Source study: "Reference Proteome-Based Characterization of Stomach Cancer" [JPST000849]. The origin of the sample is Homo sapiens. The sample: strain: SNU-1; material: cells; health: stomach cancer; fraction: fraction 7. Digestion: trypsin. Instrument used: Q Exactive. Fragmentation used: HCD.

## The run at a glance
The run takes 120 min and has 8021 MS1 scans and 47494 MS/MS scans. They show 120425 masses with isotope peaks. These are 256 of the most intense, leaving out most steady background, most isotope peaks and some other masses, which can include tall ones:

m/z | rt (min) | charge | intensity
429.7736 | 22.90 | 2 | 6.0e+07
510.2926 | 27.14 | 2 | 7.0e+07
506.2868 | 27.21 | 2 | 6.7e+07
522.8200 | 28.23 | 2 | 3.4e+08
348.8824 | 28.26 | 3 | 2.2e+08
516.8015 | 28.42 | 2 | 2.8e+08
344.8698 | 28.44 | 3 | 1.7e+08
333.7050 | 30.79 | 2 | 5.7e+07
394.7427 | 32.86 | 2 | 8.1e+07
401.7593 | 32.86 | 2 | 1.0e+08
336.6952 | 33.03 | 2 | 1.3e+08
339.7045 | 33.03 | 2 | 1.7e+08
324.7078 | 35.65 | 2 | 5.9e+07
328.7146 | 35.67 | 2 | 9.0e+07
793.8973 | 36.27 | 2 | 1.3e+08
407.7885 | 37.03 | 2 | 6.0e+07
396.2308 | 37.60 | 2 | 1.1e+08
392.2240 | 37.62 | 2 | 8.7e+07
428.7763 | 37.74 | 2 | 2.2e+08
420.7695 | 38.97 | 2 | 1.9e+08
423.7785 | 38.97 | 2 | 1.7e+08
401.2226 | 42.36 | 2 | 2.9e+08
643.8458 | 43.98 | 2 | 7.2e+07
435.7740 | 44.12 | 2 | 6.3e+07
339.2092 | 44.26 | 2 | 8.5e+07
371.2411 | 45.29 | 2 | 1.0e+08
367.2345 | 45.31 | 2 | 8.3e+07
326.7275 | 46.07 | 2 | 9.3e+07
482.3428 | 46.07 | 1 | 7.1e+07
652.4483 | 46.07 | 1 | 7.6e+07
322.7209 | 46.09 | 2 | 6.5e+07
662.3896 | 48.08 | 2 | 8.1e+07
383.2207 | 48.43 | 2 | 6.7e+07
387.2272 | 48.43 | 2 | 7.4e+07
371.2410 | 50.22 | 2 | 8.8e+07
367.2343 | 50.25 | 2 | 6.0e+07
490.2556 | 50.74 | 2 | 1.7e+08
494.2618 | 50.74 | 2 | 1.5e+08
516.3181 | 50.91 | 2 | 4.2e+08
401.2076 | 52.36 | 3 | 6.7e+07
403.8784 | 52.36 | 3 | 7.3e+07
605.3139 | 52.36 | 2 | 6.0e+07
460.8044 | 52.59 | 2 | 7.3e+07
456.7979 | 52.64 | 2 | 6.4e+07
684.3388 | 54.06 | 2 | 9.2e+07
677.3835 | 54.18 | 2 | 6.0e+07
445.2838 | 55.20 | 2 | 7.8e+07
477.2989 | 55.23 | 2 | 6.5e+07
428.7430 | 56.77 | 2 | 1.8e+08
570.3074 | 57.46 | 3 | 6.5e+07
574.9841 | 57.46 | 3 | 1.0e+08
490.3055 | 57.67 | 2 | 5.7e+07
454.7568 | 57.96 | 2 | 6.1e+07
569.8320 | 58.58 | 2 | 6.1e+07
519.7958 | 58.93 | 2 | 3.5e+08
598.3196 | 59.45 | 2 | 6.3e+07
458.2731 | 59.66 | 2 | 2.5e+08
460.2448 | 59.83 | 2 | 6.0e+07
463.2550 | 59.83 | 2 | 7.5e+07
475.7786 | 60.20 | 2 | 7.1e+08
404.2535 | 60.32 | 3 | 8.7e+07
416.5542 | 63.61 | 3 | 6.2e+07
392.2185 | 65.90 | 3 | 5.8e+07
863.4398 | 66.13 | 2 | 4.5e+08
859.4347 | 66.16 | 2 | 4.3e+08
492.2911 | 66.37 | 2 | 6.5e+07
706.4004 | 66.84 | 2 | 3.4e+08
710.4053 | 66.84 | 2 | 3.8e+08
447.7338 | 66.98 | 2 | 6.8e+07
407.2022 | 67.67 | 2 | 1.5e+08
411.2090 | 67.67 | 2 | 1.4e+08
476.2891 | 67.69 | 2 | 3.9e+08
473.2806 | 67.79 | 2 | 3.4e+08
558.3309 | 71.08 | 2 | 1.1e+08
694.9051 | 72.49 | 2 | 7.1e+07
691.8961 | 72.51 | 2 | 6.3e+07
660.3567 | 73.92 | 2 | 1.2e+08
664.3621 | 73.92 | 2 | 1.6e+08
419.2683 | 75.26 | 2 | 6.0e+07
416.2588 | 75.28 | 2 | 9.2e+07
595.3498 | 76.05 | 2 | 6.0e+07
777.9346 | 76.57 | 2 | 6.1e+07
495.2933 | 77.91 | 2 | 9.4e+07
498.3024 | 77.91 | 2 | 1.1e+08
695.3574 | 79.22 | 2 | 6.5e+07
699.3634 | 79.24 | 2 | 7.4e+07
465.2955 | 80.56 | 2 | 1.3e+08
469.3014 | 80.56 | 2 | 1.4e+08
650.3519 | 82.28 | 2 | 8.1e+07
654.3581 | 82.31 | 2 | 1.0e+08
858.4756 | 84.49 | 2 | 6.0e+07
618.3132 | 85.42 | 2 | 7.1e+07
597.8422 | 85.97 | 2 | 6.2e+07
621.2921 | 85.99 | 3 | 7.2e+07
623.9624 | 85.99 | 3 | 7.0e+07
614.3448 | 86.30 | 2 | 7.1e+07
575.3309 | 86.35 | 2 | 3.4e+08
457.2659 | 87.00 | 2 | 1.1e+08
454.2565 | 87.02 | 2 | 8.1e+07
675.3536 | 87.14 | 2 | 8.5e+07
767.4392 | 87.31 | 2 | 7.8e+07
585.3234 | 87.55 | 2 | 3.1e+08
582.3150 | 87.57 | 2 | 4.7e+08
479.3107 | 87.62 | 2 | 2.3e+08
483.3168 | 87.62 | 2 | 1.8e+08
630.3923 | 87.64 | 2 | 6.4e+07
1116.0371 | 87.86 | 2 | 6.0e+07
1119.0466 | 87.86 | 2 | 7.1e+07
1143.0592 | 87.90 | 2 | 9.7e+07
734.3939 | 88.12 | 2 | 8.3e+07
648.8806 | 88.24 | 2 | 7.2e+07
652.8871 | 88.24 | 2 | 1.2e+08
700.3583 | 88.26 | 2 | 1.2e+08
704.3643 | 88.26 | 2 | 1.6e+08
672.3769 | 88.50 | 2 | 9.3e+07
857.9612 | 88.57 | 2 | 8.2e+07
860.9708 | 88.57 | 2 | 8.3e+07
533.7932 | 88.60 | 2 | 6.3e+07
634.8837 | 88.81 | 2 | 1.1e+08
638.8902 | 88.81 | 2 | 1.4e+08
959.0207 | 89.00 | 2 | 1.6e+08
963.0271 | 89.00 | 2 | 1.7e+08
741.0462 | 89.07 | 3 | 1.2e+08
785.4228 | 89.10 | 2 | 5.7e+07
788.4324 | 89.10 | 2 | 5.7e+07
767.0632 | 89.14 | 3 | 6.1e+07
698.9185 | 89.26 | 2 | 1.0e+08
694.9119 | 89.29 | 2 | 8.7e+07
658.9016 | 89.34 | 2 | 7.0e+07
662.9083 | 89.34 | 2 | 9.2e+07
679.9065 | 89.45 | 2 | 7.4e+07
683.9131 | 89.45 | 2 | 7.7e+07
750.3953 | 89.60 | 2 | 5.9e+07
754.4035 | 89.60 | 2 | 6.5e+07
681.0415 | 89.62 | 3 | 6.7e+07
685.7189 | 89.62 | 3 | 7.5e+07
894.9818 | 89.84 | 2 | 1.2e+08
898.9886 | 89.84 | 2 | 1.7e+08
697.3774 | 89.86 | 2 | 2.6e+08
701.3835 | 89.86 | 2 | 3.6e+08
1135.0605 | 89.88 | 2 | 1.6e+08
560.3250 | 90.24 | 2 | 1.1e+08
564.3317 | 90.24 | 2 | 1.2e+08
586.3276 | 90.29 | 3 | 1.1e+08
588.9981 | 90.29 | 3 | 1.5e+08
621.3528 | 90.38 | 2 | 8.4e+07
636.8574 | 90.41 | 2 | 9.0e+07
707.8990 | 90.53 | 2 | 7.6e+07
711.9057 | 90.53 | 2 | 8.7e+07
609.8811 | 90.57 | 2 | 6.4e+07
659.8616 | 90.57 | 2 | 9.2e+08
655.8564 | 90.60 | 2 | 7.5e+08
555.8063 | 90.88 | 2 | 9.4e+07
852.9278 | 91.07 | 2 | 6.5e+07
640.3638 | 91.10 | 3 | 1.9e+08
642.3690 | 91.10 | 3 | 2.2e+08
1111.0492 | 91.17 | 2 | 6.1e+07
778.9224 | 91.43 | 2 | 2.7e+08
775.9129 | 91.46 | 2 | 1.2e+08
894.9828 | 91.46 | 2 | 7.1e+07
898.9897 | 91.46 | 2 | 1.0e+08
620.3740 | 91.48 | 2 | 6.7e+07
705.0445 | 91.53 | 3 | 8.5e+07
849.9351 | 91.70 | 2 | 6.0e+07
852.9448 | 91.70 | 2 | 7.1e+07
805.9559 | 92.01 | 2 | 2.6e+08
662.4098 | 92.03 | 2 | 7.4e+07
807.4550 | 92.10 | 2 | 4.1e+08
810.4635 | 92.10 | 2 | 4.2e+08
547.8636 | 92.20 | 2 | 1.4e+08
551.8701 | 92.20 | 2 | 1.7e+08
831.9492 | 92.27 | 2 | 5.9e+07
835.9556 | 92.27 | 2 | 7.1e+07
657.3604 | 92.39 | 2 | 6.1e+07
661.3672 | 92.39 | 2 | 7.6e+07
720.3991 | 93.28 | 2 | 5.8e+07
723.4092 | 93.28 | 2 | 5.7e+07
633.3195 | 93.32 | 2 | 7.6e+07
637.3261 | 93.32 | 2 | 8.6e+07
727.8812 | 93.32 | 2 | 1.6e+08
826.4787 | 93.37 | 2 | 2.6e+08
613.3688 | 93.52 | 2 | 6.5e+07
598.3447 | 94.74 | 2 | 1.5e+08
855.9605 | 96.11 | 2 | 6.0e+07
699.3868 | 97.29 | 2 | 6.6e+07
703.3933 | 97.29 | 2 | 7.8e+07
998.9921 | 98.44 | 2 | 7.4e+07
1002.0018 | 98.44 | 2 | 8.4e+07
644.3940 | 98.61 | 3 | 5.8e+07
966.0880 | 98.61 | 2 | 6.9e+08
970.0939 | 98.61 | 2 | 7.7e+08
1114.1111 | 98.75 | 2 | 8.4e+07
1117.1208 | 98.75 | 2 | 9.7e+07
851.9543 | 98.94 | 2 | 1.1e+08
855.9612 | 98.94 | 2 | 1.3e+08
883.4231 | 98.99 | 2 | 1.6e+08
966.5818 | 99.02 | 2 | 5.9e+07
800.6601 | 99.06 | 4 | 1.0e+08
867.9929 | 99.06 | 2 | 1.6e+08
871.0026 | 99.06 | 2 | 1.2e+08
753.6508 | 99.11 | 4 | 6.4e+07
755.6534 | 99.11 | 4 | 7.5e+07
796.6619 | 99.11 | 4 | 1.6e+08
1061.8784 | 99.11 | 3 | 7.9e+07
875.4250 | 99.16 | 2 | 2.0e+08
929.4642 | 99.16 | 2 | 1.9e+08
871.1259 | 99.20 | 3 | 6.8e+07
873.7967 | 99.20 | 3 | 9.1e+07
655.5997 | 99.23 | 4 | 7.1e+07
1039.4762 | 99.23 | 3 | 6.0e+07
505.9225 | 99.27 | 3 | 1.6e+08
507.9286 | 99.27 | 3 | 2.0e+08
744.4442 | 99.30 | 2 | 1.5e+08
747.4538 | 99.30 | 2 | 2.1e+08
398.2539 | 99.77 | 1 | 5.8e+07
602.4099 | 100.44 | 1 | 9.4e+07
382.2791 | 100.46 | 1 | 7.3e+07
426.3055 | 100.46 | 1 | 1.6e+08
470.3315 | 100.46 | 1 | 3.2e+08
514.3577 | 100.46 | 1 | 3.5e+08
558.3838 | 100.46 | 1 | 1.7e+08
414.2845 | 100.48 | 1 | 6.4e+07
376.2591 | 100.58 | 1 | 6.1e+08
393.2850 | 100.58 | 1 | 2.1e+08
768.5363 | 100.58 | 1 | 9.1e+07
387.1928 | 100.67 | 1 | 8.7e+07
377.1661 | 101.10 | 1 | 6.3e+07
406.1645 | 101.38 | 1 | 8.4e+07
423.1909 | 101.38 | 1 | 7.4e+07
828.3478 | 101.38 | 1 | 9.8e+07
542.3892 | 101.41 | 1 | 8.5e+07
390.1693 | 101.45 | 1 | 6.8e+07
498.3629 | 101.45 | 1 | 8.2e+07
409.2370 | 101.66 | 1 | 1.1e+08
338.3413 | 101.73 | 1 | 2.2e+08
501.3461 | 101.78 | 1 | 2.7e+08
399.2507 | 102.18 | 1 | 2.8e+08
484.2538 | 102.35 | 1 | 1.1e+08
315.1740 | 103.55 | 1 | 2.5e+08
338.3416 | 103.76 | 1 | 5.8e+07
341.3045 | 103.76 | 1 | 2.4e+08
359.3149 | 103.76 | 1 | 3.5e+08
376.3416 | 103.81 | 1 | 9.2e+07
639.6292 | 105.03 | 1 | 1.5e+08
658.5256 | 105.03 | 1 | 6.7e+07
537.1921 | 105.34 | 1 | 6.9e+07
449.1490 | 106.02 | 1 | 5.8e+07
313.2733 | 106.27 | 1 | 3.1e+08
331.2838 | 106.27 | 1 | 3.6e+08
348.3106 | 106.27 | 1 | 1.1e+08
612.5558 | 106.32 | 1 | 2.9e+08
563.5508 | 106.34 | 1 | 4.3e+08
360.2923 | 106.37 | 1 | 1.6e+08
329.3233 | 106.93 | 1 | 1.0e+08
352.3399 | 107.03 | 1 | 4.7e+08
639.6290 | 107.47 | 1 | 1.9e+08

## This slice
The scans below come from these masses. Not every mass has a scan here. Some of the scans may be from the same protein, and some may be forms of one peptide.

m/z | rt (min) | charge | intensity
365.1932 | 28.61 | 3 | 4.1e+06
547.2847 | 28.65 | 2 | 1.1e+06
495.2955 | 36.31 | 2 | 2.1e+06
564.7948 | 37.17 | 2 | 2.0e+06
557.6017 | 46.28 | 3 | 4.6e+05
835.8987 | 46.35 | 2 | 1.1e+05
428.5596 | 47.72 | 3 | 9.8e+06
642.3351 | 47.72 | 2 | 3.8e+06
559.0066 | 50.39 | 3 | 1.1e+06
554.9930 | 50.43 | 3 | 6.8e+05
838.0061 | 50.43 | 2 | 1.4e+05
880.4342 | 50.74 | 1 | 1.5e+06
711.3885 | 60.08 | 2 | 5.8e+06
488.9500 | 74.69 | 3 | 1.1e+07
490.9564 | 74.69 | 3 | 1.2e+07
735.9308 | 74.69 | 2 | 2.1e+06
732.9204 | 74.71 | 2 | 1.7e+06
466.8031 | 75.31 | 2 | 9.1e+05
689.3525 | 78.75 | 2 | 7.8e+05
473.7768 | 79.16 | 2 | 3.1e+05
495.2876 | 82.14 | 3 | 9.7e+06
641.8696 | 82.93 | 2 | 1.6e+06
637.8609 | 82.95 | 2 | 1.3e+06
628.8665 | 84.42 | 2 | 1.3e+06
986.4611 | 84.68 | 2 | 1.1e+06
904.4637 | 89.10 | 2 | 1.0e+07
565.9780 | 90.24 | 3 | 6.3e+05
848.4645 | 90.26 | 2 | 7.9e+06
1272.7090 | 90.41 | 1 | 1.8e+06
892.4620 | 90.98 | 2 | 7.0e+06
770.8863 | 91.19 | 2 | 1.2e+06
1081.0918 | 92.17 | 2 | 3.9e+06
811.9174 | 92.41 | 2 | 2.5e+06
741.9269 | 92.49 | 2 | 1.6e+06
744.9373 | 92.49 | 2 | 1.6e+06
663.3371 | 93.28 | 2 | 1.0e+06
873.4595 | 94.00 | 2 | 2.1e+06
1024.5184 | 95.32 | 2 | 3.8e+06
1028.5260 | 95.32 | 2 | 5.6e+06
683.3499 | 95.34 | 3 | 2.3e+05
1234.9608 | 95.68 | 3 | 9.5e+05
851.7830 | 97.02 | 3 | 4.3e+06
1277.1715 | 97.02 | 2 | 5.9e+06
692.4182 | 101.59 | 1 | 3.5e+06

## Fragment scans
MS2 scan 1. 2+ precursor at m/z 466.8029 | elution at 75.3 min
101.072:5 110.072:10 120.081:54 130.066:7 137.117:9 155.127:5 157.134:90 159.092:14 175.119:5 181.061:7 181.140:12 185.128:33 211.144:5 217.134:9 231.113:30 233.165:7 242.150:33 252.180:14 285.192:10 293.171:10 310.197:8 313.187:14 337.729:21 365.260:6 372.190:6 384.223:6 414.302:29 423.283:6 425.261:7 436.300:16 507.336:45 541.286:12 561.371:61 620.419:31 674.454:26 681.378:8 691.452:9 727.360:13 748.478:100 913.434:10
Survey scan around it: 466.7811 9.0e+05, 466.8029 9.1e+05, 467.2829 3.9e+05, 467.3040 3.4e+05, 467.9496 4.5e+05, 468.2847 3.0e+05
Leading candidate: ALGALAAALR(+6), probability 99%
Peak identities: 157.134 a2 | 181.140 y1 | 185.128 b2 | 242.150 b3 | 285.192 a4 | 313.187 b4 | 365.260 y3 | 436.300 y4 | 507.336 y5 | 620.419 y6 | 691.452 y7 | 748.478 y8

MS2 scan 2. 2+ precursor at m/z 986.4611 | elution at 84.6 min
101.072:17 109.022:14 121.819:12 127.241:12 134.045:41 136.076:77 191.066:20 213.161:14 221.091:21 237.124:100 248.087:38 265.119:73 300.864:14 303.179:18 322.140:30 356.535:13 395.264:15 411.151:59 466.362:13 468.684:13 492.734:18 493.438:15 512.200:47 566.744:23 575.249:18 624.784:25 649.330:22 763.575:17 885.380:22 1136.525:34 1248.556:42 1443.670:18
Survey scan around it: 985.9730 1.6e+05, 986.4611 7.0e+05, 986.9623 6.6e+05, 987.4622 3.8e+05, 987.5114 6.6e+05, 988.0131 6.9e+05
Leading candidate: YTPTQQGNMQVLVTYGGD, probability 90%
Peak identities: 101.072 Q immonium | 134.045 y1 | 136.076 Y immonium | 191.066 y2 | 213.161 internal VL | 221.091 internal YG | 237.124 a2 | 248.087 y3 | 265.119 b2 | 322.140 internal TYG | 411.151 y4 | 512.200 y5 | 1248.556 b11

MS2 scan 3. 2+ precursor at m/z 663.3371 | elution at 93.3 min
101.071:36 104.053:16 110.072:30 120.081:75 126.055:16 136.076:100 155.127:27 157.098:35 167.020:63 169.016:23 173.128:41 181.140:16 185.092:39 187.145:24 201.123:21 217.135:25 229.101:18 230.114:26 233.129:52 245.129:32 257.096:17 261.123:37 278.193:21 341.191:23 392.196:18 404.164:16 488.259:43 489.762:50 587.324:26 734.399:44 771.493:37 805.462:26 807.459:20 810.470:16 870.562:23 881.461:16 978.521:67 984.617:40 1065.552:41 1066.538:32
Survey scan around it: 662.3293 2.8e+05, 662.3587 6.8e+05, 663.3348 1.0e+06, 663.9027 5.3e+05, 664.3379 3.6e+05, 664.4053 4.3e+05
Leading candidate: YPSPFFVFGEK(+8), probability 99%
Peak identities: 120.081 F immonium | 136.076 Y immonium | 155.127 y1 | 157.098 internal PS-28 | 185.092 internal PS | 217.135 internal PF-28 | 233.129 a2 | 245.129 internal PF | 261.123 b2 | 341.191 y3 | 392.196 internal PFF | 488.259 y4 | 489.762 y8^2 | 587.324 y5 | 734.399 y6 | 881.461 y7 | 978.521 y8 | 1065.552 y9

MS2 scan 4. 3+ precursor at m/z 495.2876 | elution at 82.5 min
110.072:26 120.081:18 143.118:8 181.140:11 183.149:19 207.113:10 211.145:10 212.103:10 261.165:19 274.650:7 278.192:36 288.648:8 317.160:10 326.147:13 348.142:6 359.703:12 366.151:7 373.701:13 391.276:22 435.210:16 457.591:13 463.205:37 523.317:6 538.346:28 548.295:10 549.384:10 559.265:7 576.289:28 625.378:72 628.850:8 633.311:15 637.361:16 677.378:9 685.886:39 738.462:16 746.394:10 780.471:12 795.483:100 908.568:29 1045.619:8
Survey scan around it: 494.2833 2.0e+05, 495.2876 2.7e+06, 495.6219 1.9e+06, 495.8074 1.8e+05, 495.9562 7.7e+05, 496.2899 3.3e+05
Leading candidate: LPNNHIGISFIPR(+6), probability 99%
Peak identities: 110.072 H immonium | 120.081 F immonium | 181.140 y1 | 183.149 a2 | 211.145 b2 | 212.103 internal PN | 261.165 y2-17 | 278.192 y2 | 288.648 b5^2 | 326.147 internal PNN | 366.151 internal NNH | 373.701 b7^2 | 391.276 y3 | 457.591 y12^3 | 463.205 internal PNNH | 523.317 y9^2 | 538.346 y4 | 548.295 a5 | 559.265 b5-17 | 576.289 b5 | 625.378 y5 | 628.850 y11-17^2 | 633.311 internal PNNHIG | 637.361 y11^2 | 677.378 y12-17^2 | 685.886 y12^2 | 738.462 y6 | 746.394 b7 | 795.483 y7 | 908.568 y8 | 1045.619 y9

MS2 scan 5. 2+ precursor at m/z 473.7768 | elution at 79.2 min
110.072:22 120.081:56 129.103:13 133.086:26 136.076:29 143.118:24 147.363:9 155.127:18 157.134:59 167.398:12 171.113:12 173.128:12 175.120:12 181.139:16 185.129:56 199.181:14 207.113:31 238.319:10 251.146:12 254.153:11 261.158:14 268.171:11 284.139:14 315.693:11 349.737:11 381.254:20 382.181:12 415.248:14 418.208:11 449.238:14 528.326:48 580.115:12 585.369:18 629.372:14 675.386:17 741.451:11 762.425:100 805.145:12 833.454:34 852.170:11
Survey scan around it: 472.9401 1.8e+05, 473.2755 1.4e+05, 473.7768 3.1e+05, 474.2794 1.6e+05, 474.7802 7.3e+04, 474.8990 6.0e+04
Leading candidate: LASFFLSR(+6), probability 99%
Peak identities: 120.081 F immonium | 157.134 a2 | 181.139 y1 | 185.129 b2 | 251.146 y2-17 | 254.153 b3-18 | 261.158 internal FL | 268.171 y2 | 381.254 y3 | 528.326 y4 | 675.386 y5 | 762.425 y6 | 833.454 y7

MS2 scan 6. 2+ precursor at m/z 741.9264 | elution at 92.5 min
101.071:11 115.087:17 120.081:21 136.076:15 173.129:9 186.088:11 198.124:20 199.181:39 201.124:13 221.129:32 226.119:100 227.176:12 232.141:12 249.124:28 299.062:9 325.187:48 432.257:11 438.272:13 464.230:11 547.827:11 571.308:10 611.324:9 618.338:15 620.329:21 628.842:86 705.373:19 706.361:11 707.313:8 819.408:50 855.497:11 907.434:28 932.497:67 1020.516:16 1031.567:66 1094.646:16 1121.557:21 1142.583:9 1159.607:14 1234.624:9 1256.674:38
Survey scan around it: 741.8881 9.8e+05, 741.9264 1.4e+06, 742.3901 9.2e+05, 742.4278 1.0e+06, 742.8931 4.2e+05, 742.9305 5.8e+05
Leading candidate: LLPQVLNSWSIGR, probability 99%
Peak identities: 101.071 Q immonium | 173.129 internal SI-28 | 198.124 internal PQ-28 | 199.181 a2 | 201.124 internal SI | 226.119 internal PQ | 227.176 b2 | 232.141 y2 | 325.187 internal PQV | 432.257 y4 | 438.272 internal LPQV | 571.308 y10-18^2 | 618.338 y5 | 620.329 y11-17^2 | 628.842 y11^2 | 705.373 y6 | 819.408 y7 | 932.497 y8 | 1031.567 y9 | 1142.583 y10-17 | 1256.674 y11

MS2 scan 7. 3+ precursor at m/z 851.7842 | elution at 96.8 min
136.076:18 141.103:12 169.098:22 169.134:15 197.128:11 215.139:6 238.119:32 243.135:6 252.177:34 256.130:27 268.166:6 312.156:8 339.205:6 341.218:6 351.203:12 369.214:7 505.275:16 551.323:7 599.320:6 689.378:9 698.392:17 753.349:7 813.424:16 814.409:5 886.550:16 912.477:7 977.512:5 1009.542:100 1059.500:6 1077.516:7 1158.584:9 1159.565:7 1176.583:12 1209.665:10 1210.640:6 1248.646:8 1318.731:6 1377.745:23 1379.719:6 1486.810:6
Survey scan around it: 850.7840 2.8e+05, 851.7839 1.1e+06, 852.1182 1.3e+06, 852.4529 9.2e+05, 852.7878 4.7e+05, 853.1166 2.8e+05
Leading candidate: VTASGPGLSSYGVPASLPVDFAIDAR(+6), probability 90%
Peak identities: 136.076 Y immonium | 141.103 internal PA-28 | 169.098 internal PA | 169.134 internal VP-28 | 197.128 internal VP | 238.119 internal PAS-18 | 252.177 y2 | 256.130 internal PAS | 268.166 internal PGL | 312.156 internal PVD | 369.214 internal PASL | 505.275 y9^2 | 551.323 y5 | 689.378 y13^2 | 698.392 y6 | 813.424 y7 | 912.477 y8 | 1009.542 y9 | 1059.500 b12-18 | 1077.516 b12 | 1158.584 b13-18 | 1176.583 b13 | 1209.665 y11 | 1377.745 y13

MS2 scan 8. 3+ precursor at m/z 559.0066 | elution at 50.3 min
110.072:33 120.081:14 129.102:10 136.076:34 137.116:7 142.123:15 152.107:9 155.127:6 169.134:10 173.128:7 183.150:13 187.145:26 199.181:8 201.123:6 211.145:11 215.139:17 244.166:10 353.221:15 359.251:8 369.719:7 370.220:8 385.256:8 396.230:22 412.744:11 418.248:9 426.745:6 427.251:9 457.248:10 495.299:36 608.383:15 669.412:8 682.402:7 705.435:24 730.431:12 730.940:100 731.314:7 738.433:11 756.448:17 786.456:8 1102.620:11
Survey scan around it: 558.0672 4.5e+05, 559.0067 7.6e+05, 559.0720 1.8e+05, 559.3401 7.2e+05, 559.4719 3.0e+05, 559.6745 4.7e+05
Leading candidate: LTPVR(+6)PAAASPIVSGAR(+6), probability 90%
Peak identities: 183.150 internal PI-28 | 187.145 a2 | 211.145 internal PI | 215.139 b2 | 353.221 y7^2 | 359.251 internal PVR(+6) | 396.230 y4 | 495.299 y5 | 608.383 y6 | 705.435 y7 | 730.940 y15^2

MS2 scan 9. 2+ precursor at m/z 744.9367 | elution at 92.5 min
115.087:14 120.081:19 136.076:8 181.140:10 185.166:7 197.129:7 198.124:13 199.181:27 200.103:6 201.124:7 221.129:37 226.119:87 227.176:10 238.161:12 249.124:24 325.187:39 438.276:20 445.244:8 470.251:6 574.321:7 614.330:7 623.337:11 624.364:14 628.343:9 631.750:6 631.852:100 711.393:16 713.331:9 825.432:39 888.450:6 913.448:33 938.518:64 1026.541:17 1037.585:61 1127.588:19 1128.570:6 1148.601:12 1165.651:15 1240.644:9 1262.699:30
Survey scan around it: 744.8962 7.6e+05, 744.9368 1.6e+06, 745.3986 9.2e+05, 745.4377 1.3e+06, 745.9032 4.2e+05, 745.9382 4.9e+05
Compared with scan 6, the neutral mass is about 6.02 Da heavier. The peaks in common include that scan's b2. Shifted by that mass: scan 6's y2 to 238.161, y4 to 438.276, y5 to 624.364, y6 to 711.393, y7 to 825.432.
Leading candidate: LLPQVLNSWSIGR(+6), probability 99%
Peak identities: 181.140 y1 | 198.124 internal PQ-28 | 199.181 a2 | 201.124 internal SI | 226.119 internal PQ | 227.176 b2 | 238.161 y2 | 325.187 internal PQV | 438.276 y4 | 574.321 y10-18^2 | 623.337 y11-17^2 | 624.364 y5 | 631.852 y11^2 | 711.393 y6 | 825.432 y7 | 938.518 y8 | 1037.585 y9 | 1165.651 y10 | 1262.699 y11

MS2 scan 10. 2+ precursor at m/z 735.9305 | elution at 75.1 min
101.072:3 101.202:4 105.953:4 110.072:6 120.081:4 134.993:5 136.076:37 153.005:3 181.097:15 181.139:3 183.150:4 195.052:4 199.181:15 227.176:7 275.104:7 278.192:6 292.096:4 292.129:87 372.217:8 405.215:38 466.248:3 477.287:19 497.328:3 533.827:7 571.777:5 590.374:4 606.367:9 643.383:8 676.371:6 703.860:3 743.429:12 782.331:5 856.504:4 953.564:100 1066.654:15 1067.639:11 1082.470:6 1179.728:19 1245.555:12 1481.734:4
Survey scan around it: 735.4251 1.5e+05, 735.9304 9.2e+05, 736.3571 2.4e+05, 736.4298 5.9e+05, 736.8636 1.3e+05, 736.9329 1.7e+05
Leading candidate: YQILPLHSQIPR(+6), probability 99%
Peak identities: 101.072 Q immonium | 110.072 H immonium | 136.076 Y immonium | 181.139 y1 | 199.181 internal IL-28 | 227.176 internal IL | 275.104 b2-17 | 278.192 y2 | 292.129 b2 | 372.217 y6^2 | 405.215 b3 | 477.287 y8^2 | 533.827 y9^2 | 590.374 y10^2 | 606.367 y5 | 743.429 y6 | 856.504 y7 | 953.564 y8 | 1066.654 y9 | 1179.728 y10

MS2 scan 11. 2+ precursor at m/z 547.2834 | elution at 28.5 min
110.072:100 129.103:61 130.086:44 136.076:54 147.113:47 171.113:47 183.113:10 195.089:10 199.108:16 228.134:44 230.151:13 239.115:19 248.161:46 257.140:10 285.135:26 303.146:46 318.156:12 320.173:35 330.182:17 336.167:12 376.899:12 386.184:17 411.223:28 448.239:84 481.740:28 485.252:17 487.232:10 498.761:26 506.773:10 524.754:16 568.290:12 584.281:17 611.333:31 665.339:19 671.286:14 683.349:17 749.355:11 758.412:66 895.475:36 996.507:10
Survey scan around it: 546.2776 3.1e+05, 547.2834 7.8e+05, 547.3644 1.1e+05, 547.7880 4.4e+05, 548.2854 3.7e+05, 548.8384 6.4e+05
Leading candidate: PTHFTVYTK, probability 90%
Peak identities: 110.072 H immonium | 129.103 y1-18 | 130.086 y1-17 | 136.076 Y immonium | 147.113 y1 | 171.113 a2 | 199.108 b2 | 230.151 y2-18 | 239.115 internal TH | 248.161 y2 | 257.140 internal HF-28 | 285.135 internal HF | 318.156 b3-18 | 336.167 b3 | 386.184 internal THF | 411.223 y3 | 448.239 y7^2 | 485.252 internal HFTV | 487.232 internal THFT | 498.761 y8^2 | 584.281 b5 | 611.333 y5 | 665.339 b6-18 | 683.349 b6 | 758.412 y6 | 895.475 y7 | 996.507 y8

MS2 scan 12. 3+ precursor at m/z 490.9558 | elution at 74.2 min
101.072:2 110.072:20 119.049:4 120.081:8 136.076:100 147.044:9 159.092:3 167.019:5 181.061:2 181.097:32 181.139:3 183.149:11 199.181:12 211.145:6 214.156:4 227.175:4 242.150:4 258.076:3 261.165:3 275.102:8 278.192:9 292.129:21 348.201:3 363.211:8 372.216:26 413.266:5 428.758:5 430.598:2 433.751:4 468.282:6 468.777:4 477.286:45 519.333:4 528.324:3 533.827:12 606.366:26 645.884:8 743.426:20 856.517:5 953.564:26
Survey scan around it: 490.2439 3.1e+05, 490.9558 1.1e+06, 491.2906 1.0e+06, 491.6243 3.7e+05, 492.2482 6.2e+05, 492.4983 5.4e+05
Same neutral mass as scan 10, in a different charge state. The peaks in common include that scan's y2, y5, y6, y6^2, y7, y8, y8^2 and y9^2.
Leading candidate: YQILPLHSQIPR(+6), probability 99%
Peak identities: 101.072 Q immonium | 110.072 H immonium | 136.076 Y immonium | 181.139 y1 | 183.149 internal LP-28 | 199.181 internal IL-28 | 211.145 internal LP | 214.156 internal QI-28 | 227.175 internal IL | 242.150 internal QI | 261.165 y2-17 | 275.102 b2-17 | 278.192 y2 | 292.129 b2 | 348.201 internal PLH | 363.211 y6-18^2 | 372.216 y6^2 | 428.758 y7^2 | 468.282 y8-18^2 | 468.777 y8-17^2 | 477.286 y8^2 | 519.333 y4 | 533.827 y9^2 | 606.366 y5 | 645.884 y11-17^2 | 743.426 y6 | 856.517 y7 | 953.564 y8

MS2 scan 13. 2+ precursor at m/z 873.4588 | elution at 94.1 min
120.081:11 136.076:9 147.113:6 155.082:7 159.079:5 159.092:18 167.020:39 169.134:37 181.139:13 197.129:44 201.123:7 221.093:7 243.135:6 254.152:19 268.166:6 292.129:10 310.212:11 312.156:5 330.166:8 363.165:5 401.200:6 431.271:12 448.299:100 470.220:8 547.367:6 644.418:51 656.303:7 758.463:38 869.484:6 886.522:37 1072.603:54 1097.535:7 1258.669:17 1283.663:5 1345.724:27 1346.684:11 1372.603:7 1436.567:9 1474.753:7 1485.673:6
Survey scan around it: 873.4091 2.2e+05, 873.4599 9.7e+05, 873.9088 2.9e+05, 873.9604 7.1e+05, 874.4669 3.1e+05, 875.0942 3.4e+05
Leading candidate: ASLESWWQNPVPGLR(+6), probability 99%
Peak identities: 155.082 internal PG | 159.079 b2 | 159.092 W immonium | 169.134 internal PV-28 | 181.139 y1 | 197.129 internal PV | 201.123 internal SL | 243.135 internal LE | 254.152 b3-18 | 268.166 internal PGL | 312.156 internal SLE-18 | 330.166 internal SLE | 401.200 b4 | 431.271 y4-17 | 448.299 y4 | 470.220 b5-18 | 547.367 y5 | 644.418 y6 | 656.303 b6-18 | 758.463 y7 | 869.484 y8-17 | 886.522 y8 | 1072.603 y9 | 1258.669 y10 | 1345.724 y11 | 1474.753 y12

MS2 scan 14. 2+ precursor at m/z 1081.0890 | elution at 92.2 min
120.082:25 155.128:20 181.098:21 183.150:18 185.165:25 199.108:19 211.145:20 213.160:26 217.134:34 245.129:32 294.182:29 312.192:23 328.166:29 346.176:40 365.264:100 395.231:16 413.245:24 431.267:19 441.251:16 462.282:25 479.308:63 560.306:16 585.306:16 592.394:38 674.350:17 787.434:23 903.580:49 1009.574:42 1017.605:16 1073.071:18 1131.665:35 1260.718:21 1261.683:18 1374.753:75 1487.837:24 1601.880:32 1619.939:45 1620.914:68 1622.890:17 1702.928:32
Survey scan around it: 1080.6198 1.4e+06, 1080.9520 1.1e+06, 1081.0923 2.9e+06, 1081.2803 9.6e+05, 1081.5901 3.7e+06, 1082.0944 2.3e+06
Leading candidate: FPTLTNINENNPTLLNPIK(+8), probability 99%
Peak identities: 120.082 F immonium | 155.128 y1 | 181.098 internal PT-18 | 183.150 internal PI-28 | 199.108 internal PT | 211.145 internal PI | 217.134 a2 | 245.129 b2 | 294.182 internal PTL-18 | 312.192 internal PTL | 328.166 b3-18 | 346.176 b3 | 365.264 y3 | 441.251 b4-18 | 462.282 y4-17 | 479.308 y4 | 560.306 b5 | 592.394 y5 | 674.350 b6 | 787.434 b7 | 903.580 y8 | 1131.665 y10 | 1260.718 y11 | 1374.753 y12 | 1487.837 y13 | 1601.880 y14 | 1702.928 y15

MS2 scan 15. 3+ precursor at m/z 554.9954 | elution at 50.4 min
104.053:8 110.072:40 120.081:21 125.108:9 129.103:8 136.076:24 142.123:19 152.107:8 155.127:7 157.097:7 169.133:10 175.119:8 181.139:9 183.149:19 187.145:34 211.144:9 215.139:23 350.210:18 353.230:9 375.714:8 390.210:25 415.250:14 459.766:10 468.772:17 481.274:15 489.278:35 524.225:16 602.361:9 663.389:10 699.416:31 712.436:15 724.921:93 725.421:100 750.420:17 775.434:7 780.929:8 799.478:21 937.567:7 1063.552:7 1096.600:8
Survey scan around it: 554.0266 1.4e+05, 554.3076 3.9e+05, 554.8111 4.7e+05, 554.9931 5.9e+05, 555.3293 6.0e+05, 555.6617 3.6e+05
Leading candidate: LTPVRPAAASPIVSGAR, probability 99%
Peak identities: 175.119 y1 | 187.145 a2 | 215.139 b2 | 350.210 y7^2 | 353.230 internal PVR | 390.210 y4 | 489.278 y5 | 602.361 y6 | 699.416 y7 | 724.921 y15^2 | 725.421 y15^2+i | 1096.600 y12

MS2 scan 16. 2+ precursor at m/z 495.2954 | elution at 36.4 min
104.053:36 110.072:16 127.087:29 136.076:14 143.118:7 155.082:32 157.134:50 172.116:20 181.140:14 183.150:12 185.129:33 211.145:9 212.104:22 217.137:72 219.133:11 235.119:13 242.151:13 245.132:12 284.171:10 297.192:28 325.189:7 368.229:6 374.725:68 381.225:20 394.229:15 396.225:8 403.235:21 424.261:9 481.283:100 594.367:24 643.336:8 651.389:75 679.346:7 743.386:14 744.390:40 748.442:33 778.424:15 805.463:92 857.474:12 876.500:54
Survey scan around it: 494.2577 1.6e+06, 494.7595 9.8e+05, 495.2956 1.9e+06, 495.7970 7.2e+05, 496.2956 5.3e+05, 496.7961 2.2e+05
Leading candidate: IAGPGLGSGVR(+6), probability 99%
Peak identities: 127.087 internal GP-28 | 155.082 internal GP | 157.134 a2 | 181.140 y1 | 185.129 b2 | 212.104 internal GPG | 242.151 b3 | 325.189 internal GPGL | 368.229 a5 | 374.725 y8^2 | 394.229 y9-18^2 | 396.225 b5 | 403.235 y9^2 | 424.261 y4 | 481.283 y5 | 594.367 y6 | 651.389 y7 | 748.442 y8 | 805.463 y9 | 876.500 y10

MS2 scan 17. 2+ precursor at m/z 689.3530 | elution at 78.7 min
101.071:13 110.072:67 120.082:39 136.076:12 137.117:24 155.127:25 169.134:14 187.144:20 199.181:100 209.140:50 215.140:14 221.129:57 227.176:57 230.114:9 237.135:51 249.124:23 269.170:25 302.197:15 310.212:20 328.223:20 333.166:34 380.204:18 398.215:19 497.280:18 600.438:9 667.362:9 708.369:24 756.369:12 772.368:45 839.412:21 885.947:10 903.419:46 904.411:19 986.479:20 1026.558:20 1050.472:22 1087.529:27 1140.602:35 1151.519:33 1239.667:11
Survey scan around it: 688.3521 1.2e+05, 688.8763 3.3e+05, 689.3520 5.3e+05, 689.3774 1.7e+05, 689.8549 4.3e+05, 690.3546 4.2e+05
Leading candidate: LLTFMGM(ox)AVENK(+8), probability 90%; or LLTFM(ox)GMAVENK(+8), probability 5%
Peak identities (first sequence): 120.082 F immonium | 137.117 y1-18 | 155.127 y1 | 187.144 internal LT-28 | 199.181 a2 | 215.140 internal LT | 221.129 internal TF-28 | 227.176 b2 | 249.124 internal TF | 269.170 y2 | 310.212 b3-18 | 328.223 b3 | 380.204 y3-18 | 398.215 y3 | 497.280 y4 | 772.368 y7 | 839.412 y8-64 | 903.419 y8 | 1050.472 y9 | 1087.529 y10-64 | 1151.519 y10

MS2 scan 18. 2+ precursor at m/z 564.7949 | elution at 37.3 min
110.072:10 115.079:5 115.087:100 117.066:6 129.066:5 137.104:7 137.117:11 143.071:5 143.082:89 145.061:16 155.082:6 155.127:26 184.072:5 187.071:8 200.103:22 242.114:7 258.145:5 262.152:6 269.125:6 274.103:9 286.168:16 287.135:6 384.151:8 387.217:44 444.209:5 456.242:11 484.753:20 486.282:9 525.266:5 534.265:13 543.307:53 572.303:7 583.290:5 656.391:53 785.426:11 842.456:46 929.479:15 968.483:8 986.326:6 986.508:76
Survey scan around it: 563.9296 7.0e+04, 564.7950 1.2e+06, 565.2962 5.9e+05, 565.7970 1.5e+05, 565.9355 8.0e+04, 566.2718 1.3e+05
Leading candidate: AAGSGELGVTMK(+8), probability 99%
Peak identities: 115.087 a2 | 117.066 internal GS-28 | 129.066 internal AG | 137.117 y1-18 | 143.082 b2 | 145.061 internal GS | 155.127 y1 | 187.071 internal GE | 200.103 b3 | 258.145 internal GVT | 269.125 b4-18 | 274.103 internal SGE | 286.168 y2 | 287.135 b4 | 387.217 y3 | 456.242 y9-18^2 | 484.753 y10-18^2 | 486.282 y4 | 543.307 y5 | 656.391 y6 | 785.426 y7 | 842.456 y8 | 929.479 y9 | 986.508 y10

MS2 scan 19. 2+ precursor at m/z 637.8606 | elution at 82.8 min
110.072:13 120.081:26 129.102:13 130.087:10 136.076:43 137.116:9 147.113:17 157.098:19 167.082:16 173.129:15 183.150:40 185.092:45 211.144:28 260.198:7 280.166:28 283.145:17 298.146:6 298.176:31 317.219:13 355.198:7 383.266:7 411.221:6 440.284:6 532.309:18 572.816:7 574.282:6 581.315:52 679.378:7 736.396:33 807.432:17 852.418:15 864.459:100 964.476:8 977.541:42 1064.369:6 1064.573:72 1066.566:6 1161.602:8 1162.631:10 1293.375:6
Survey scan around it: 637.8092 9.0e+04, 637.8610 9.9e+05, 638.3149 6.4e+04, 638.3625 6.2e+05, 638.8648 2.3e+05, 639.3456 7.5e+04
Leading candidate: LPSLGAGFSQGLK, probability 99%
Peak identities: 120.081 F immonium | 129.102 y1-18 | 130.087 y1-17 | 147.113 y1 | 157.098 internal PS-28 | 167.082 internal PS-18 | 183.150 a2 | 185.092 internal PS | 211.144 b2 | 260.198 y2 | 280.166 b3-18 | 298.176 b3 | 317.219 y3 | 355.198 internal PSLG | 532.309 y5 | 581.315 y12^2 | 679.378 y6 | 736.396 y7 | 807.432 y8 | 864.459 y9 | 977.541 y10 | 1064.573 y11

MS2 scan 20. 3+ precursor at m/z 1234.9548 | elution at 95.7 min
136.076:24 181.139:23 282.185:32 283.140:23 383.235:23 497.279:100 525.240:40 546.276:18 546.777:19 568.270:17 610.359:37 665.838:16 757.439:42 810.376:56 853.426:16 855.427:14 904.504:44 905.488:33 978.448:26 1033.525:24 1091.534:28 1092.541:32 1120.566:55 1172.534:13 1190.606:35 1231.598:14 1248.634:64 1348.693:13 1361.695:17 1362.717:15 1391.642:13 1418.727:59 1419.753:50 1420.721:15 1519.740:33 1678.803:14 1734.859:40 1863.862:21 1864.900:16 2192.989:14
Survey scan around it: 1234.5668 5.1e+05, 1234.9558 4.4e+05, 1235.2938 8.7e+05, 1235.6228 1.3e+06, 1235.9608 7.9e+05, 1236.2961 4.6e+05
Leading candidate: VGEPGQAGNPALVSAYGTGLEGGTTGIQSEFFINTTR(+6), probability 99%
Peak identities: 136.076 Y immonium | 181.139 y1 | 282.185 y2 | 283.140 internal PGQ | 383.235 y3 | 497.279 y4 | 525.240 internal PGQAGN | 568.270 b6 | 610.359 y5 | 757.439 y6 | 810.376 b9 | 904.504 y7 | 978.448 b11 | 1033.525 y8 | 1091.534 b12 | 1092.541 b12+i | 1120.566 y9 | 1190.606 b13 | 1231.598 y10-17 | 1248.634 y10 | 1348.693 b15 | 1361.695 y11 | 1418.727 y12 | 1734.859 y16

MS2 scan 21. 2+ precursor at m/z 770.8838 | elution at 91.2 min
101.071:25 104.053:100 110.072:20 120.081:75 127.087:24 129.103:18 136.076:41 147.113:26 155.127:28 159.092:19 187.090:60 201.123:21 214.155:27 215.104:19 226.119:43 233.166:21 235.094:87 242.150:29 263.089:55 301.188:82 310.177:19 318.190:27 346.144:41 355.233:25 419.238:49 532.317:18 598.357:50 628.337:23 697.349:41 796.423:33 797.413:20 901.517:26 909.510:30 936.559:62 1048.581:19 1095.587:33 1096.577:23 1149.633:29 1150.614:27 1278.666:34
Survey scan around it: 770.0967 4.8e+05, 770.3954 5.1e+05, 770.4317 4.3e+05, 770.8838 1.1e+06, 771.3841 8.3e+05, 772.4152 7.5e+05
Leading candidate: MMETFQQLITYK(+8), probability 99%
Peak identities: 101.071 Q immonium | 104.053 M immonium | 120.081 F immonium | 136.076 Y immonium | 155.127 y1 | 214.155 internal QL-28 | 235.094 a2 | 242.150 internal QL | 263.089 b2 | 318.190 y2 | 355.233 internal QLI | 419.238 y3 | 532.317 y4 | 901.517 y7 | 1048.581 y8 | 1149.633 y9 | 1278.666 y10

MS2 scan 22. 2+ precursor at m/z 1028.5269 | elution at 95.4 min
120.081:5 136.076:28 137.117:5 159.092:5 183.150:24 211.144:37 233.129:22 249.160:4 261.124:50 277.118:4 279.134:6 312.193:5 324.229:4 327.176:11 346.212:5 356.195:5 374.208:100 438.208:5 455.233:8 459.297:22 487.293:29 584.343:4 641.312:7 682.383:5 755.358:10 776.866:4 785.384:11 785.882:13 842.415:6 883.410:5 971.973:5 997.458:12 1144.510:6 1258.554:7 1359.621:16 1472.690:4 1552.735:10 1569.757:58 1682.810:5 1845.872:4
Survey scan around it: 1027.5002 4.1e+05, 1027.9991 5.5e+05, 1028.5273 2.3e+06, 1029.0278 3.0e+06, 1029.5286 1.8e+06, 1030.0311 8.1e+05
Leading candidate: IPYLPITNFNQNWQDGK(+8), probability 99%
Peak identities: 120.081 F immonium | 136.076 Y immonium | 137.117 y1-18 | 159.092 W immonium | 183.150 a2 | 211.144 b2 | 233.129 internal PY-28 | 261.124 internal PY | 312.193 internal PIT | 324.229 internal LPI | 327.176 y3 | 346.212 a3 | 356.195 b3-18 | 374.208 b3 | 438.208 y4-17 | 455.233 y4 | 459.297 a4 | 487.293 b4 | 584.343 b5 | 641.312 y5 | 755.358 y6 | 776.866 y13-17^2 | 785.384 y13^2 | 785.882 y13^2+i | 883.410 y7 | 971.973 y16^2 | 997.458 y8 | 1144.510 y9 | 1258.554 y10 | 1359.621 y11 | 1472.690 y12 | 1552.735 y13-17 | 1569.757 y13 | 1682.810 y14 | 1845.872 y15

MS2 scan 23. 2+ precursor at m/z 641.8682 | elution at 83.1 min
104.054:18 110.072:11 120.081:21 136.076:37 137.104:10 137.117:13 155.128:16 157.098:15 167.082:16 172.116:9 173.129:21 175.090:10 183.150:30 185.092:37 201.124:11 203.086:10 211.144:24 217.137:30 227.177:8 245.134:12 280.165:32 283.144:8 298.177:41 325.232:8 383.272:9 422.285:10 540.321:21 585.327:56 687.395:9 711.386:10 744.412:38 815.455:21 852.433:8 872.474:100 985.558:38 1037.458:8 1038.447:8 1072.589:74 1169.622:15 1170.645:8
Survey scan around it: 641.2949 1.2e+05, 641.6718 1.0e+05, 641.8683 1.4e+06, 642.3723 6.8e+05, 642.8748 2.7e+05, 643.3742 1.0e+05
Against scan 19, the neutral mass is about 8.02 Da heavier. The peaks in common include scan 19's b2 and b3. Shifted by that mass: scan 19's y1 to 155.128, y3 to 325.232, y5 to 540.321, y6 to 687.395, y7 to 744.412.
Leading candidate: LPSLGAGFSQGLK(+8), probability 99%
Peak identities: 120.081 F immonium | 137.117 y1-18 | 155.128 y1 | 157.098 internal PS-28 | 167.082 internal PS-18 | 173.129 internal SL-28 | 183.150 a2 | 185.092 internal PS | 201.124 internal SL | 211.144 b2 | 280.165 b3-18 | 298.177 b3 | 325.232 y3 | 540.321 y5 | 585.327 y12^2 | 687.395 y6 | 744.412 y7 | 815.455 y8 | 872.474 y9 | 985.558 y10 | 1072.589 y11 | 1169.622 y12

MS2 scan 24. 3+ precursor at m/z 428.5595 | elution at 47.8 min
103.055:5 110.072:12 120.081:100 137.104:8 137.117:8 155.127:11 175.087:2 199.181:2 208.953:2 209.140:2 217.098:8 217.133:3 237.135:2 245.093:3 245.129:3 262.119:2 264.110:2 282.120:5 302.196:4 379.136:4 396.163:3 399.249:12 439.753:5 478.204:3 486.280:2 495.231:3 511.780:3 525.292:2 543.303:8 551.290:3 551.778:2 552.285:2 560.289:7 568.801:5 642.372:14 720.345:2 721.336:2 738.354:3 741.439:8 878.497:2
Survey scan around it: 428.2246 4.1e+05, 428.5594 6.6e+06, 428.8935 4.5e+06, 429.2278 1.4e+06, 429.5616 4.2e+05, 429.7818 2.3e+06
Leading candidate: FNGSHVVGSPFK(+8), probability 99%
Peak identities: 110.072 H immonium | 120.081 F immonium | 137.117 y1-18 | 155.127 y1 | 209.140 internal HV-28 | 217.133 internal PF-28 | 237.135 internal HV | 245.093 b2-17 | 245.129 internal PF | 262.119 b2 | 264.110 internal GSH-18 | 282.120 internal GSH | 302.196 y2 | 396.163 internal NGSH | 399.249 y3 | 439.753 y8^2 | 486.280 y4 | 511.780 y10^2 | 525.292 y5-18 | 543.303 y5 | 560.289 y11-17^2 | 568.801 y11^2 | 642.372 y6 | 741.439 y7 | 878.497 y8

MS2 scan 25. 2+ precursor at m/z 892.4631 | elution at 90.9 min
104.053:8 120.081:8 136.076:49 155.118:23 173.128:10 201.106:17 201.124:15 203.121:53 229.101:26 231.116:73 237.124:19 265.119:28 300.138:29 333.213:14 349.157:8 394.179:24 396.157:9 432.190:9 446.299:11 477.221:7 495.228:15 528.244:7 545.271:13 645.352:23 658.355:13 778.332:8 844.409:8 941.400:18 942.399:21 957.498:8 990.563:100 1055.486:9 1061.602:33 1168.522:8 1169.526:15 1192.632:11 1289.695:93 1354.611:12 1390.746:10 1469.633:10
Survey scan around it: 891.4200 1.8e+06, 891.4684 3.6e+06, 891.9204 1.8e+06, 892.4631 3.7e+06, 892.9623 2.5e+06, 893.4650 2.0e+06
Leading candidate: VMYTPMAPGNYLISVK, probability 99%
Peak identities: 104.053 M immonium | 136.076 Y immonium | 173.128 internal IS-28 | 201.106 internal PM-28 | 201.124 internal IS | 203.121 a2 | 229.101 internal PM | 231.116 b2 | 237.124 internal YT-28 | 265.119 internal YT | 300.138 internal PMA | 333.213 y3 | 394.179 b3 | 396.157 internal MYT | 432.190 internal PGNY | 446.299 y4 | 477.221 b4-18 | 495.228 b4 | 545.271 internal PGNYL | 645.352 y12^2 | 658.355 internal PGNYLI | 990.563 y9 | 1061.602 y10 | 1192.632 y11 | 1289.695 y12 | 1390.746 y13

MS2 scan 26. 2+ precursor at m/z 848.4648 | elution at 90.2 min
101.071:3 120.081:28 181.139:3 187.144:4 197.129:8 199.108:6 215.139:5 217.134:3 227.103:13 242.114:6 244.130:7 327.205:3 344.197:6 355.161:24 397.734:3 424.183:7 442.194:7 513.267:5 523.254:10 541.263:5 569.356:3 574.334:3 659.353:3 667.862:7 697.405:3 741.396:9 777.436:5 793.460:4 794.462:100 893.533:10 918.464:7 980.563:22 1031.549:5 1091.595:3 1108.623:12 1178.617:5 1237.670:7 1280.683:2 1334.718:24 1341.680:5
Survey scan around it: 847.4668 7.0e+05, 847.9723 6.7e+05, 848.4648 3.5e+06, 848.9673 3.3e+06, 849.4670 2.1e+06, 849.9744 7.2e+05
Leading candidate: LTFPEQSVPGALQFR(+6), probability 99%
Peak identities: 101.071 Q immonium | 120.081 F immonium | 181.139 y1 | 187.144 a2 | 197.129 b2-18 | 199.108 internal PE-28 | 215.139 b2 | 227.103 internal PE | 344.197 b3-18 | 355.161 internal PEQ | 397.734 y7^2 | 442.194 internal PEQS | 541.263 internal PEQSV | 569.356 y4 | 659.353 y12-17^2 | 667.862 y12^2 | 697.405 y6 | 741.396 y13^2 | 777.436 y7-17 | 794.462 y7 | 893.533 y8 | 980.563 y9 | 1091.595 y10-17 | 1108.623 y10 | 1237.670 y11 | 1334.718 y12

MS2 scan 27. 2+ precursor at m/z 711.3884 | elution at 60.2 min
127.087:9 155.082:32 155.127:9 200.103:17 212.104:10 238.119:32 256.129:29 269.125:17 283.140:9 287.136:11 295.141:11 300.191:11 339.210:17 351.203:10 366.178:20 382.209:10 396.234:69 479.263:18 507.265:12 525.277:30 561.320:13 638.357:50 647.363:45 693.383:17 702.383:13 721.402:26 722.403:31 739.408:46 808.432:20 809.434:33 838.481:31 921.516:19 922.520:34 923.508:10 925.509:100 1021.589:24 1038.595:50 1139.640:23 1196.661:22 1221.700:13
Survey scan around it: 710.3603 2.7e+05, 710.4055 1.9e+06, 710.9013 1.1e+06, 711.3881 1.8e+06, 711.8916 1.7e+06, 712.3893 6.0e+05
Leading candidate: AGPGTLSVTIEGPSK(+8), probability 99%
Peak identities: 127.087 internal GP-28 | 155.082 internal GP | 155.127 y1 | 212.104 internal GPG | 238.119 internal PGT-18 | 256.129 internal PGT | 283.140 b4 | 300.191 internal LSV | 339.210 y3 | 366.178 b5-18 | 396.234 y4 | 479.263 b6-18 | 507.265 y5-18 | 525.277 y5 | 561.320 y11-18^2 | 638.357 y6 | 647.363 y13^2 | 702.383 prec-18^2 | 721.402 y7-18 | 739.408 y7 | 838.481 y8 | 925.509 y9 | 1038.595 y10 | 1139.640 y11 | 1196.661 y12

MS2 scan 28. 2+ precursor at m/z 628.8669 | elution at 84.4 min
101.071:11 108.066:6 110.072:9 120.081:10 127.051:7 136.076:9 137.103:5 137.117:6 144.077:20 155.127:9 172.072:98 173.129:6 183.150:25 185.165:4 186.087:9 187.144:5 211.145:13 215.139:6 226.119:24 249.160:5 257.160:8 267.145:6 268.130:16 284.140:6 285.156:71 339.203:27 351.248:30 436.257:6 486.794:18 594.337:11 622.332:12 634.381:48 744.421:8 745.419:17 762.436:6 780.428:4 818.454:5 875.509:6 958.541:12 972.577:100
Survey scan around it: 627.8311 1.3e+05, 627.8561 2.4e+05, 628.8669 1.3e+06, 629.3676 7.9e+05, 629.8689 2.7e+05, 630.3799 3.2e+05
Leading candidate: NGIPIQPWPVK(+8), probability 99%
Peak identities: 101.071 Q immonium | 137.117 y1-18 | 144.077 a2 | 155.127 y1 | 172.072 b2 | 183.150 internal IP-28 | 211.145 internal IP | 226.119 internal QP | 257.160 a3 | 267.145 b3-18 | 268.130 b3-17 | 284.140 internal PW | 285.156 b3 | 339.203 internal PIQ | 351.248 y3 | 436.257 internal PIQP | 486.794 y8^2 | 622.332 internal PIQPW | 634.381 y5 | 745.419 y6-17 | 762.436 y6 | 972.577 y8

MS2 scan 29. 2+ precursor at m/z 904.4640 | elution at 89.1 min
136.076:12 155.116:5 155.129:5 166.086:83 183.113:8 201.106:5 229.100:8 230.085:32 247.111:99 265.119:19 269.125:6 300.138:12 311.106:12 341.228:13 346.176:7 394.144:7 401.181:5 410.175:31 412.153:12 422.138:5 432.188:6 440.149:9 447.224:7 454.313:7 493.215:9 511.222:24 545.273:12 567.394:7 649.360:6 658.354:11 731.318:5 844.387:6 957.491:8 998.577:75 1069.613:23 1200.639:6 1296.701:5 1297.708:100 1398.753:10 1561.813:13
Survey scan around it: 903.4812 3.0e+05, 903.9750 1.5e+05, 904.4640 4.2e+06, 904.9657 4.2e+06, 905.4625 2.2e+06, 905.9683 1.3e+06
Leading candidate: VM(ox)YTPMAPGNYLISVK(+8), probability 99%
Peak identities: 136.076 Y immonium | 155.129 y1 | 183.113 b2-64 | 229.100 b2-18 | 247.111 b2 | 265.119 internal YT | 269.125 internal PGN | 300.138 internal PMA | 311.106 internal M(ox)Y | 341.228 y3 | 346.176 b3-64 | 394.144 internal M(ox)YT-18 | 410.175 b3 | 412.153 internal M(ox)YT | 432.188 internal PGNY | 447.224 b4-64 | 454.313 y4 | 493.215 b4-18 | 511.222 b4 | 545.273 internal PGNYL | 567.394 y5 | 649.360 y12^2 | 658.354 internal PGNYLI | 998.577 y9 | 1069.613 y10 | 1297.708 y12 | 1398.753 y13 | 1561.813 y14

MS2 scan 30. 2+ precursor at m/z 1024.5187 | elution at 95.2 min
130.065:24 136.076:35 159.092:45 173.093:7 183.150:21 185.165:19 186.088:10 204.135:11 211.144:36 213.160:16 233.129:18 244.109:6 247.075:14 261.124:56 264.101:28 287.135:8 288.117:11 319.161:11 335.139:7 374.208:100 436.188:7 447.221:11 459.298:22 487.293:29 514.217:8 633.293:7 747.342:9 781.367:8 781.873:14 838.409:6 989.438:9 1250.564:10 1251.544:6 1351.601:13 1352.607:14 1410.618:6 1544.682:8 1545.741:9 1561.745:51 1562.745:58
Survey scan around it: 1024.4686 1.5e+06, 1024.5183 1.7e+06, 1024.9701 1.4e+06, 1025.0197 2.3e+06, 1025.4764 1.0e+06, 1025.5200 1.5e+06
Relative to scan 22, this peptide measures about 8.02 Da lighter. Shared peaks include scan 22's b2, b3 and b4. Shifted by that mass: that scan's y3 to 319.161, y4 to 447.221, y5 to 633.293, y6 to 747.342, y8 to 989.438.
Leading candidate: IPYLPITNFNQNWQDGK, probability 99%
Peak identities: 136.076 Y immonium | 159.092 W immonium | 183.150 a2 | 204.135 y2 | 211.144 b2 | 233.129 internal PY-28 | 261.124 internal PY | 319.161 y3 | 374.208 b3 | 447.221 y4 | 459.298 a4 | 487.293 b4 | 633.293 y5 | 747.342 y6 | 781.367 y13^2 | 781.873 y13^2+i | 989.438 y8 | 1250.564 y10 | 1351.601 y11 | 1352.607 y11+i | 1561.745 y13 | 1562.745 y13+i

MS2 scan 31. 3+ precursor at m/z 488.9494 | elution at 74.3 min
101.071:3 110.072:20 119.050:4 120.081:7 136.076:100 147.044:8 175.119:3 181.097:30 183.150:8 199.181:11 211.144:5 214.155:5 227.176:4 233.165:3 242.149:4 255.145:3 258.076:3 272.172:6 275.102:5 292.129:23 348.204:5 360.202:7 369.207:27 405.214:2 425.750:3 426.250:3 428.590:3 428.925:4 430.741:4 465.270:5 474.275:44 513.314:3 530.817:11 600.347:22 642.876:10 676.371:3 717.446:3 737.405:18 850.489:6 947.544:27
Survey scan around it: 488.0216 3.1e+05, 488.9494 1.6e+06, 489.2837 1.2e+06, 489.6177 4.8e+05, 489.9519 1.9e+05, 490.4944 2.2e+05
Relative to scan 12, this peptide measures about 6.02 Da lighter. Shared peaks include that scan's b2. Shifted by that mass: that scan's y1 to 175.119, y2 to 272.172, y4 to 513.314, y5 to 600.347, y6 to 737.405.
Leading candidate: YQILPLHSQIPR, probability 99%
Peak identities: 101.071 Q immonium | 110.072 H immonium | 136.076 Y immonium | 175.119 y1 | 183.150 internal LP-28 | 199.181 internal IL-28 | 211.144 internal LP | 214.155 internal QI-28 | 227.176 internal IL | 242.149 internal QI | 255.145 y2-17 | 272.172 y2 | 275.102 b2-17 | 292.129 b2 | 348.204 internal PLH | 360.202 y6-18^2 | 369.207 y6^2 | 405.214 b3 | 425.750 y7^2 | 426.250 y7^2+i | 465.270 y8-18^2 | 474.275 y8^2 | 513.314 y4 | 530.817 y9^2 | 600.347 y5 | 642.876 y11-17^2 | 737.405 y6 | 850.489 y7 | 947.544 y8

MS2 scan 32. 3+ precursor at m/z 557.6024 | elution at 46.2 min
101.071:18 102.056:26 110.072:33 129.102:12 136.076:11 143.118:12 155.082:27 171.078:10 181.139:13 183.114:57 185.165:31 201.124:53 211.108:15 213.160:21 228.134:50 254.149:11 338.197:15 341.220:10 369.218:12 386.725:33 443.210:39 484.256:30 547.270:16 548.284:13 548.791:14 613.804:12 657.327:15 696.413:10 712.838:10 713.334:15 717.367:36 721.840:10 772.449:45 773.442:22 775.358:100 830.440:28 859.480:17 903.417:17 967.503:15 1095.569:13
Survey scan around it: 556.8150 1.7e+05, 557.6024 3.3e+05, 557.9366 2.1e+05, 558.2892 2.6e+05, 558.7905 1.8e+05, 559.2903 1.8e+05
Leading candidate: EVESMGAHLNAYSTR(+6), probability 99%
Peak identities: 102.056 a1 | 110.072 H immonium | 136.076 Y immonium | 181.139 y1 | 201.124 a2 | 211.108 b2-18 | 369.218 y3 | 484.256 y8^2 | 548.284 y10^2 | 548.791 y10^2+i | 613.804 y11^2 | 657.327 y12^2 | 712.838 y13-18^2 | 713.334 y13-17^2 | 717.367 y6 | 721.840 y13^2 | 830.440 y7 | 967.503 y8 | 1095.569 y10

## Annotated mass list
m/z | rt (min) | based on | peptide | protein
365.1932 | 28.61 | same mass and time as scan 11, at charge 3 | PTHFTVYTK | FLNB
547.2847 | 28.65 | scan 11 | PTHFTVYTK | FLNB
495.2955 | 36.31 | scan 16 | IAGPGLGSGVR(+6) | FLNB
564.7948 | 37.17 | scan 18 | AAGSGELGVTMK(+8) | FLNB
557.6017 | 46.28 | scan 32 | EVESMGAHLNAYSTR(+6) | UQCRC1
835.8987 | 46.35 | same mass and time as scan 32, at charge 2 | EVESMGAHLNAYSTR(+6) | UQCRC1
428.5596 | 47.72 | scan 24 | FNGSHVVGSPFK(+8) | FLNB
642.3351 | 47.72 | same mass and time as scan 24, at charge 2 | FNGSHVVGSPFK(+8) | FLNB
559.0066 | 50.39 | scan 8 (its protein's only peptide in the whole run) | LTPVR(+6)PAAASPIVSGAR(+6) | KDM2A (rests on one peptide)
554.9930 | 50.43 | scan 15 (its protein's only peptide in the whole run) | LTPVRPAAASPIVSGAR | KDM2A (rests on one peptide)
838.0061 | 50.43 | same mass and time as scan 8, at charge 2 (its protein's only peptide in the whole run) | LTPVR(+6)PAAASPIVSGAR(+6) | KDM2A (rests on one peptide)
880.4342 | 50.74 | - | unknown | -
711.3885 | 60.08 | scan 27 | AGPGTLSVTIEGPSK(+8) | FLNB
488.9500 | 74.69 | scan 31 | YQILPLHSQIPR | DHX9
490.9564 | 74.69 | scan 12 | YQILPLHSQIPR(+6) | DHX9
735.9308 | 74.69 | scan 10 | YQILPLHSQIPR(+6) | DHX9
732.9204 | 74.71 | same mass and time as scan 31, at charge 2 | YQILPLHSQIPR | DHX9
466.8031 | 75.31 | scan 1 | ALGALAAALR(+6) | OAS3
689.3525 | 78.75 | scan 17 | LLTFMGM(ox)AVENK(+8) (site uncertain) | EIF3M
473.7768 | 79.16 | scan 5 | LASFFLSR(+6) | PELP1
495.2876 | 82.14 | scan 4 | LPNNHIGISFIPR(+6) | FLNB
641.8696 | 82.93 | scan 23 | LPSLGAGFSQGLK(+8) | PELP1
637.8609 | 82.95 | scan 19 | LPSLGAGFSQGLK | PELP1
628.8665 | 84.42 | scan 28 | NGIPIQPWPVK(+8) | OAS3
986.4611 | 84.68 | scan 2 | YTPTQQGNMQVLVTYGGD | FLNB
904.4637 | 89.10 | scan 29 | VM(ox)YTPMAPGNYLISVK(+8) | FLNB
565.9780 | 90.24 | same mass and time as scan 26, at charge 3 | LTFPEQSVPGALQFR(+6) | OAS3
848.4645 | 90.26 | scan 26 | LTFPEQSVPGALQFR(+6) | OAS3
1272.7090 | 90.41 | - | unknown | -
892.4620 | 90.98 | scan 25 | VMYTPMAPGNYLISVK | FLNB
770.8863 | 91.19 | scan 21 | MMETFQQLITYK(+8) | UBE3A
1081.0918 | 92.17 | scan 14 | FPTLTNINENNPTLLNPIK(+8) | MT-ND5
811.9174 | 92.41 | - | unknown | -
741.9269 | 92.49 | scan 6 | LLPQVLNSWSIGR | PELP1
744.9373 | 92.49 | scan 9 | LLPQVLNSWSIGR(+6) | PELP1
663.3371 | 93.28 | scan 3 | YPSPFFVFGEK(+8) | DHX9
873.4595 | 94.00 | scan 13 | ASLESWWQNPVPGLR(+6) | OAS3
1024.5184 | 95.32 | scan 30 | IPYLPITNFNQNWQDGK | FLNB
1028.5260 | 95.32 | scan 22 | IPYLPITNFNQNWQDGK(+8) | FLNB
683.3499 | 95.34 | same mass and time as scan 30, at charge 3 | IPYLPITNFNQNWQDGK | FLNB
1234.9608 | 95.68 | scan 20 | VGEPGQAGNPALVSAYGTGLEGGTTGIQSEFFINTTR(+6) | FLNB
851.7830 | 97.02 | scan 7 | VTASGPGLSSYGVPASLPVDFAIDAR(+6) | FLNB
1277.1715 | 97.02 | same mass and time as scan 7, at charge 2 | VTASGPGLSSYGVPASLPVDFAIDAR(+6) | FLNB
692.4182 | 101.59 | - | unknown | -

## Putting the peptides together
- Scans 1, 13, 26 and 28: 4 peptides of 2'-5'-oligoadenylate synthase 3 (OAS3, Q9Y6K5). These scans cover residues 32-41, 103-132 and 1074-1084 of its 1087 residues.
- Scans 2, 4, 7, 11, 16, 18, 20, 22, 24, 25, 27, 29 and 30: 11 peptides of Filamin-B (FLNB, O75369). These scans cover residues 153-169, 481-492, 865-873, 910-927, 1426-1436, 1520-1545, 1957-1969, 2361-2372, 2375-2426 and 2440-2455 of its 2602 residues.
- Scans 3, 10, 12 and 31: 2 peptides of ATP-dependent RNA helicase A (DHX9, Q08211). These scans cover residues 681-692 and 1038-1048 of its 1270 residues.
- Scans 5, 6, 9, 19 and 23: 3 peptides of Proline-, glutamic acid- and leucine-rich protein 1 (PELP1, Q8IZL8). These scans cover residues 217-224, 243-255 and 401-413 of its 1130 residues.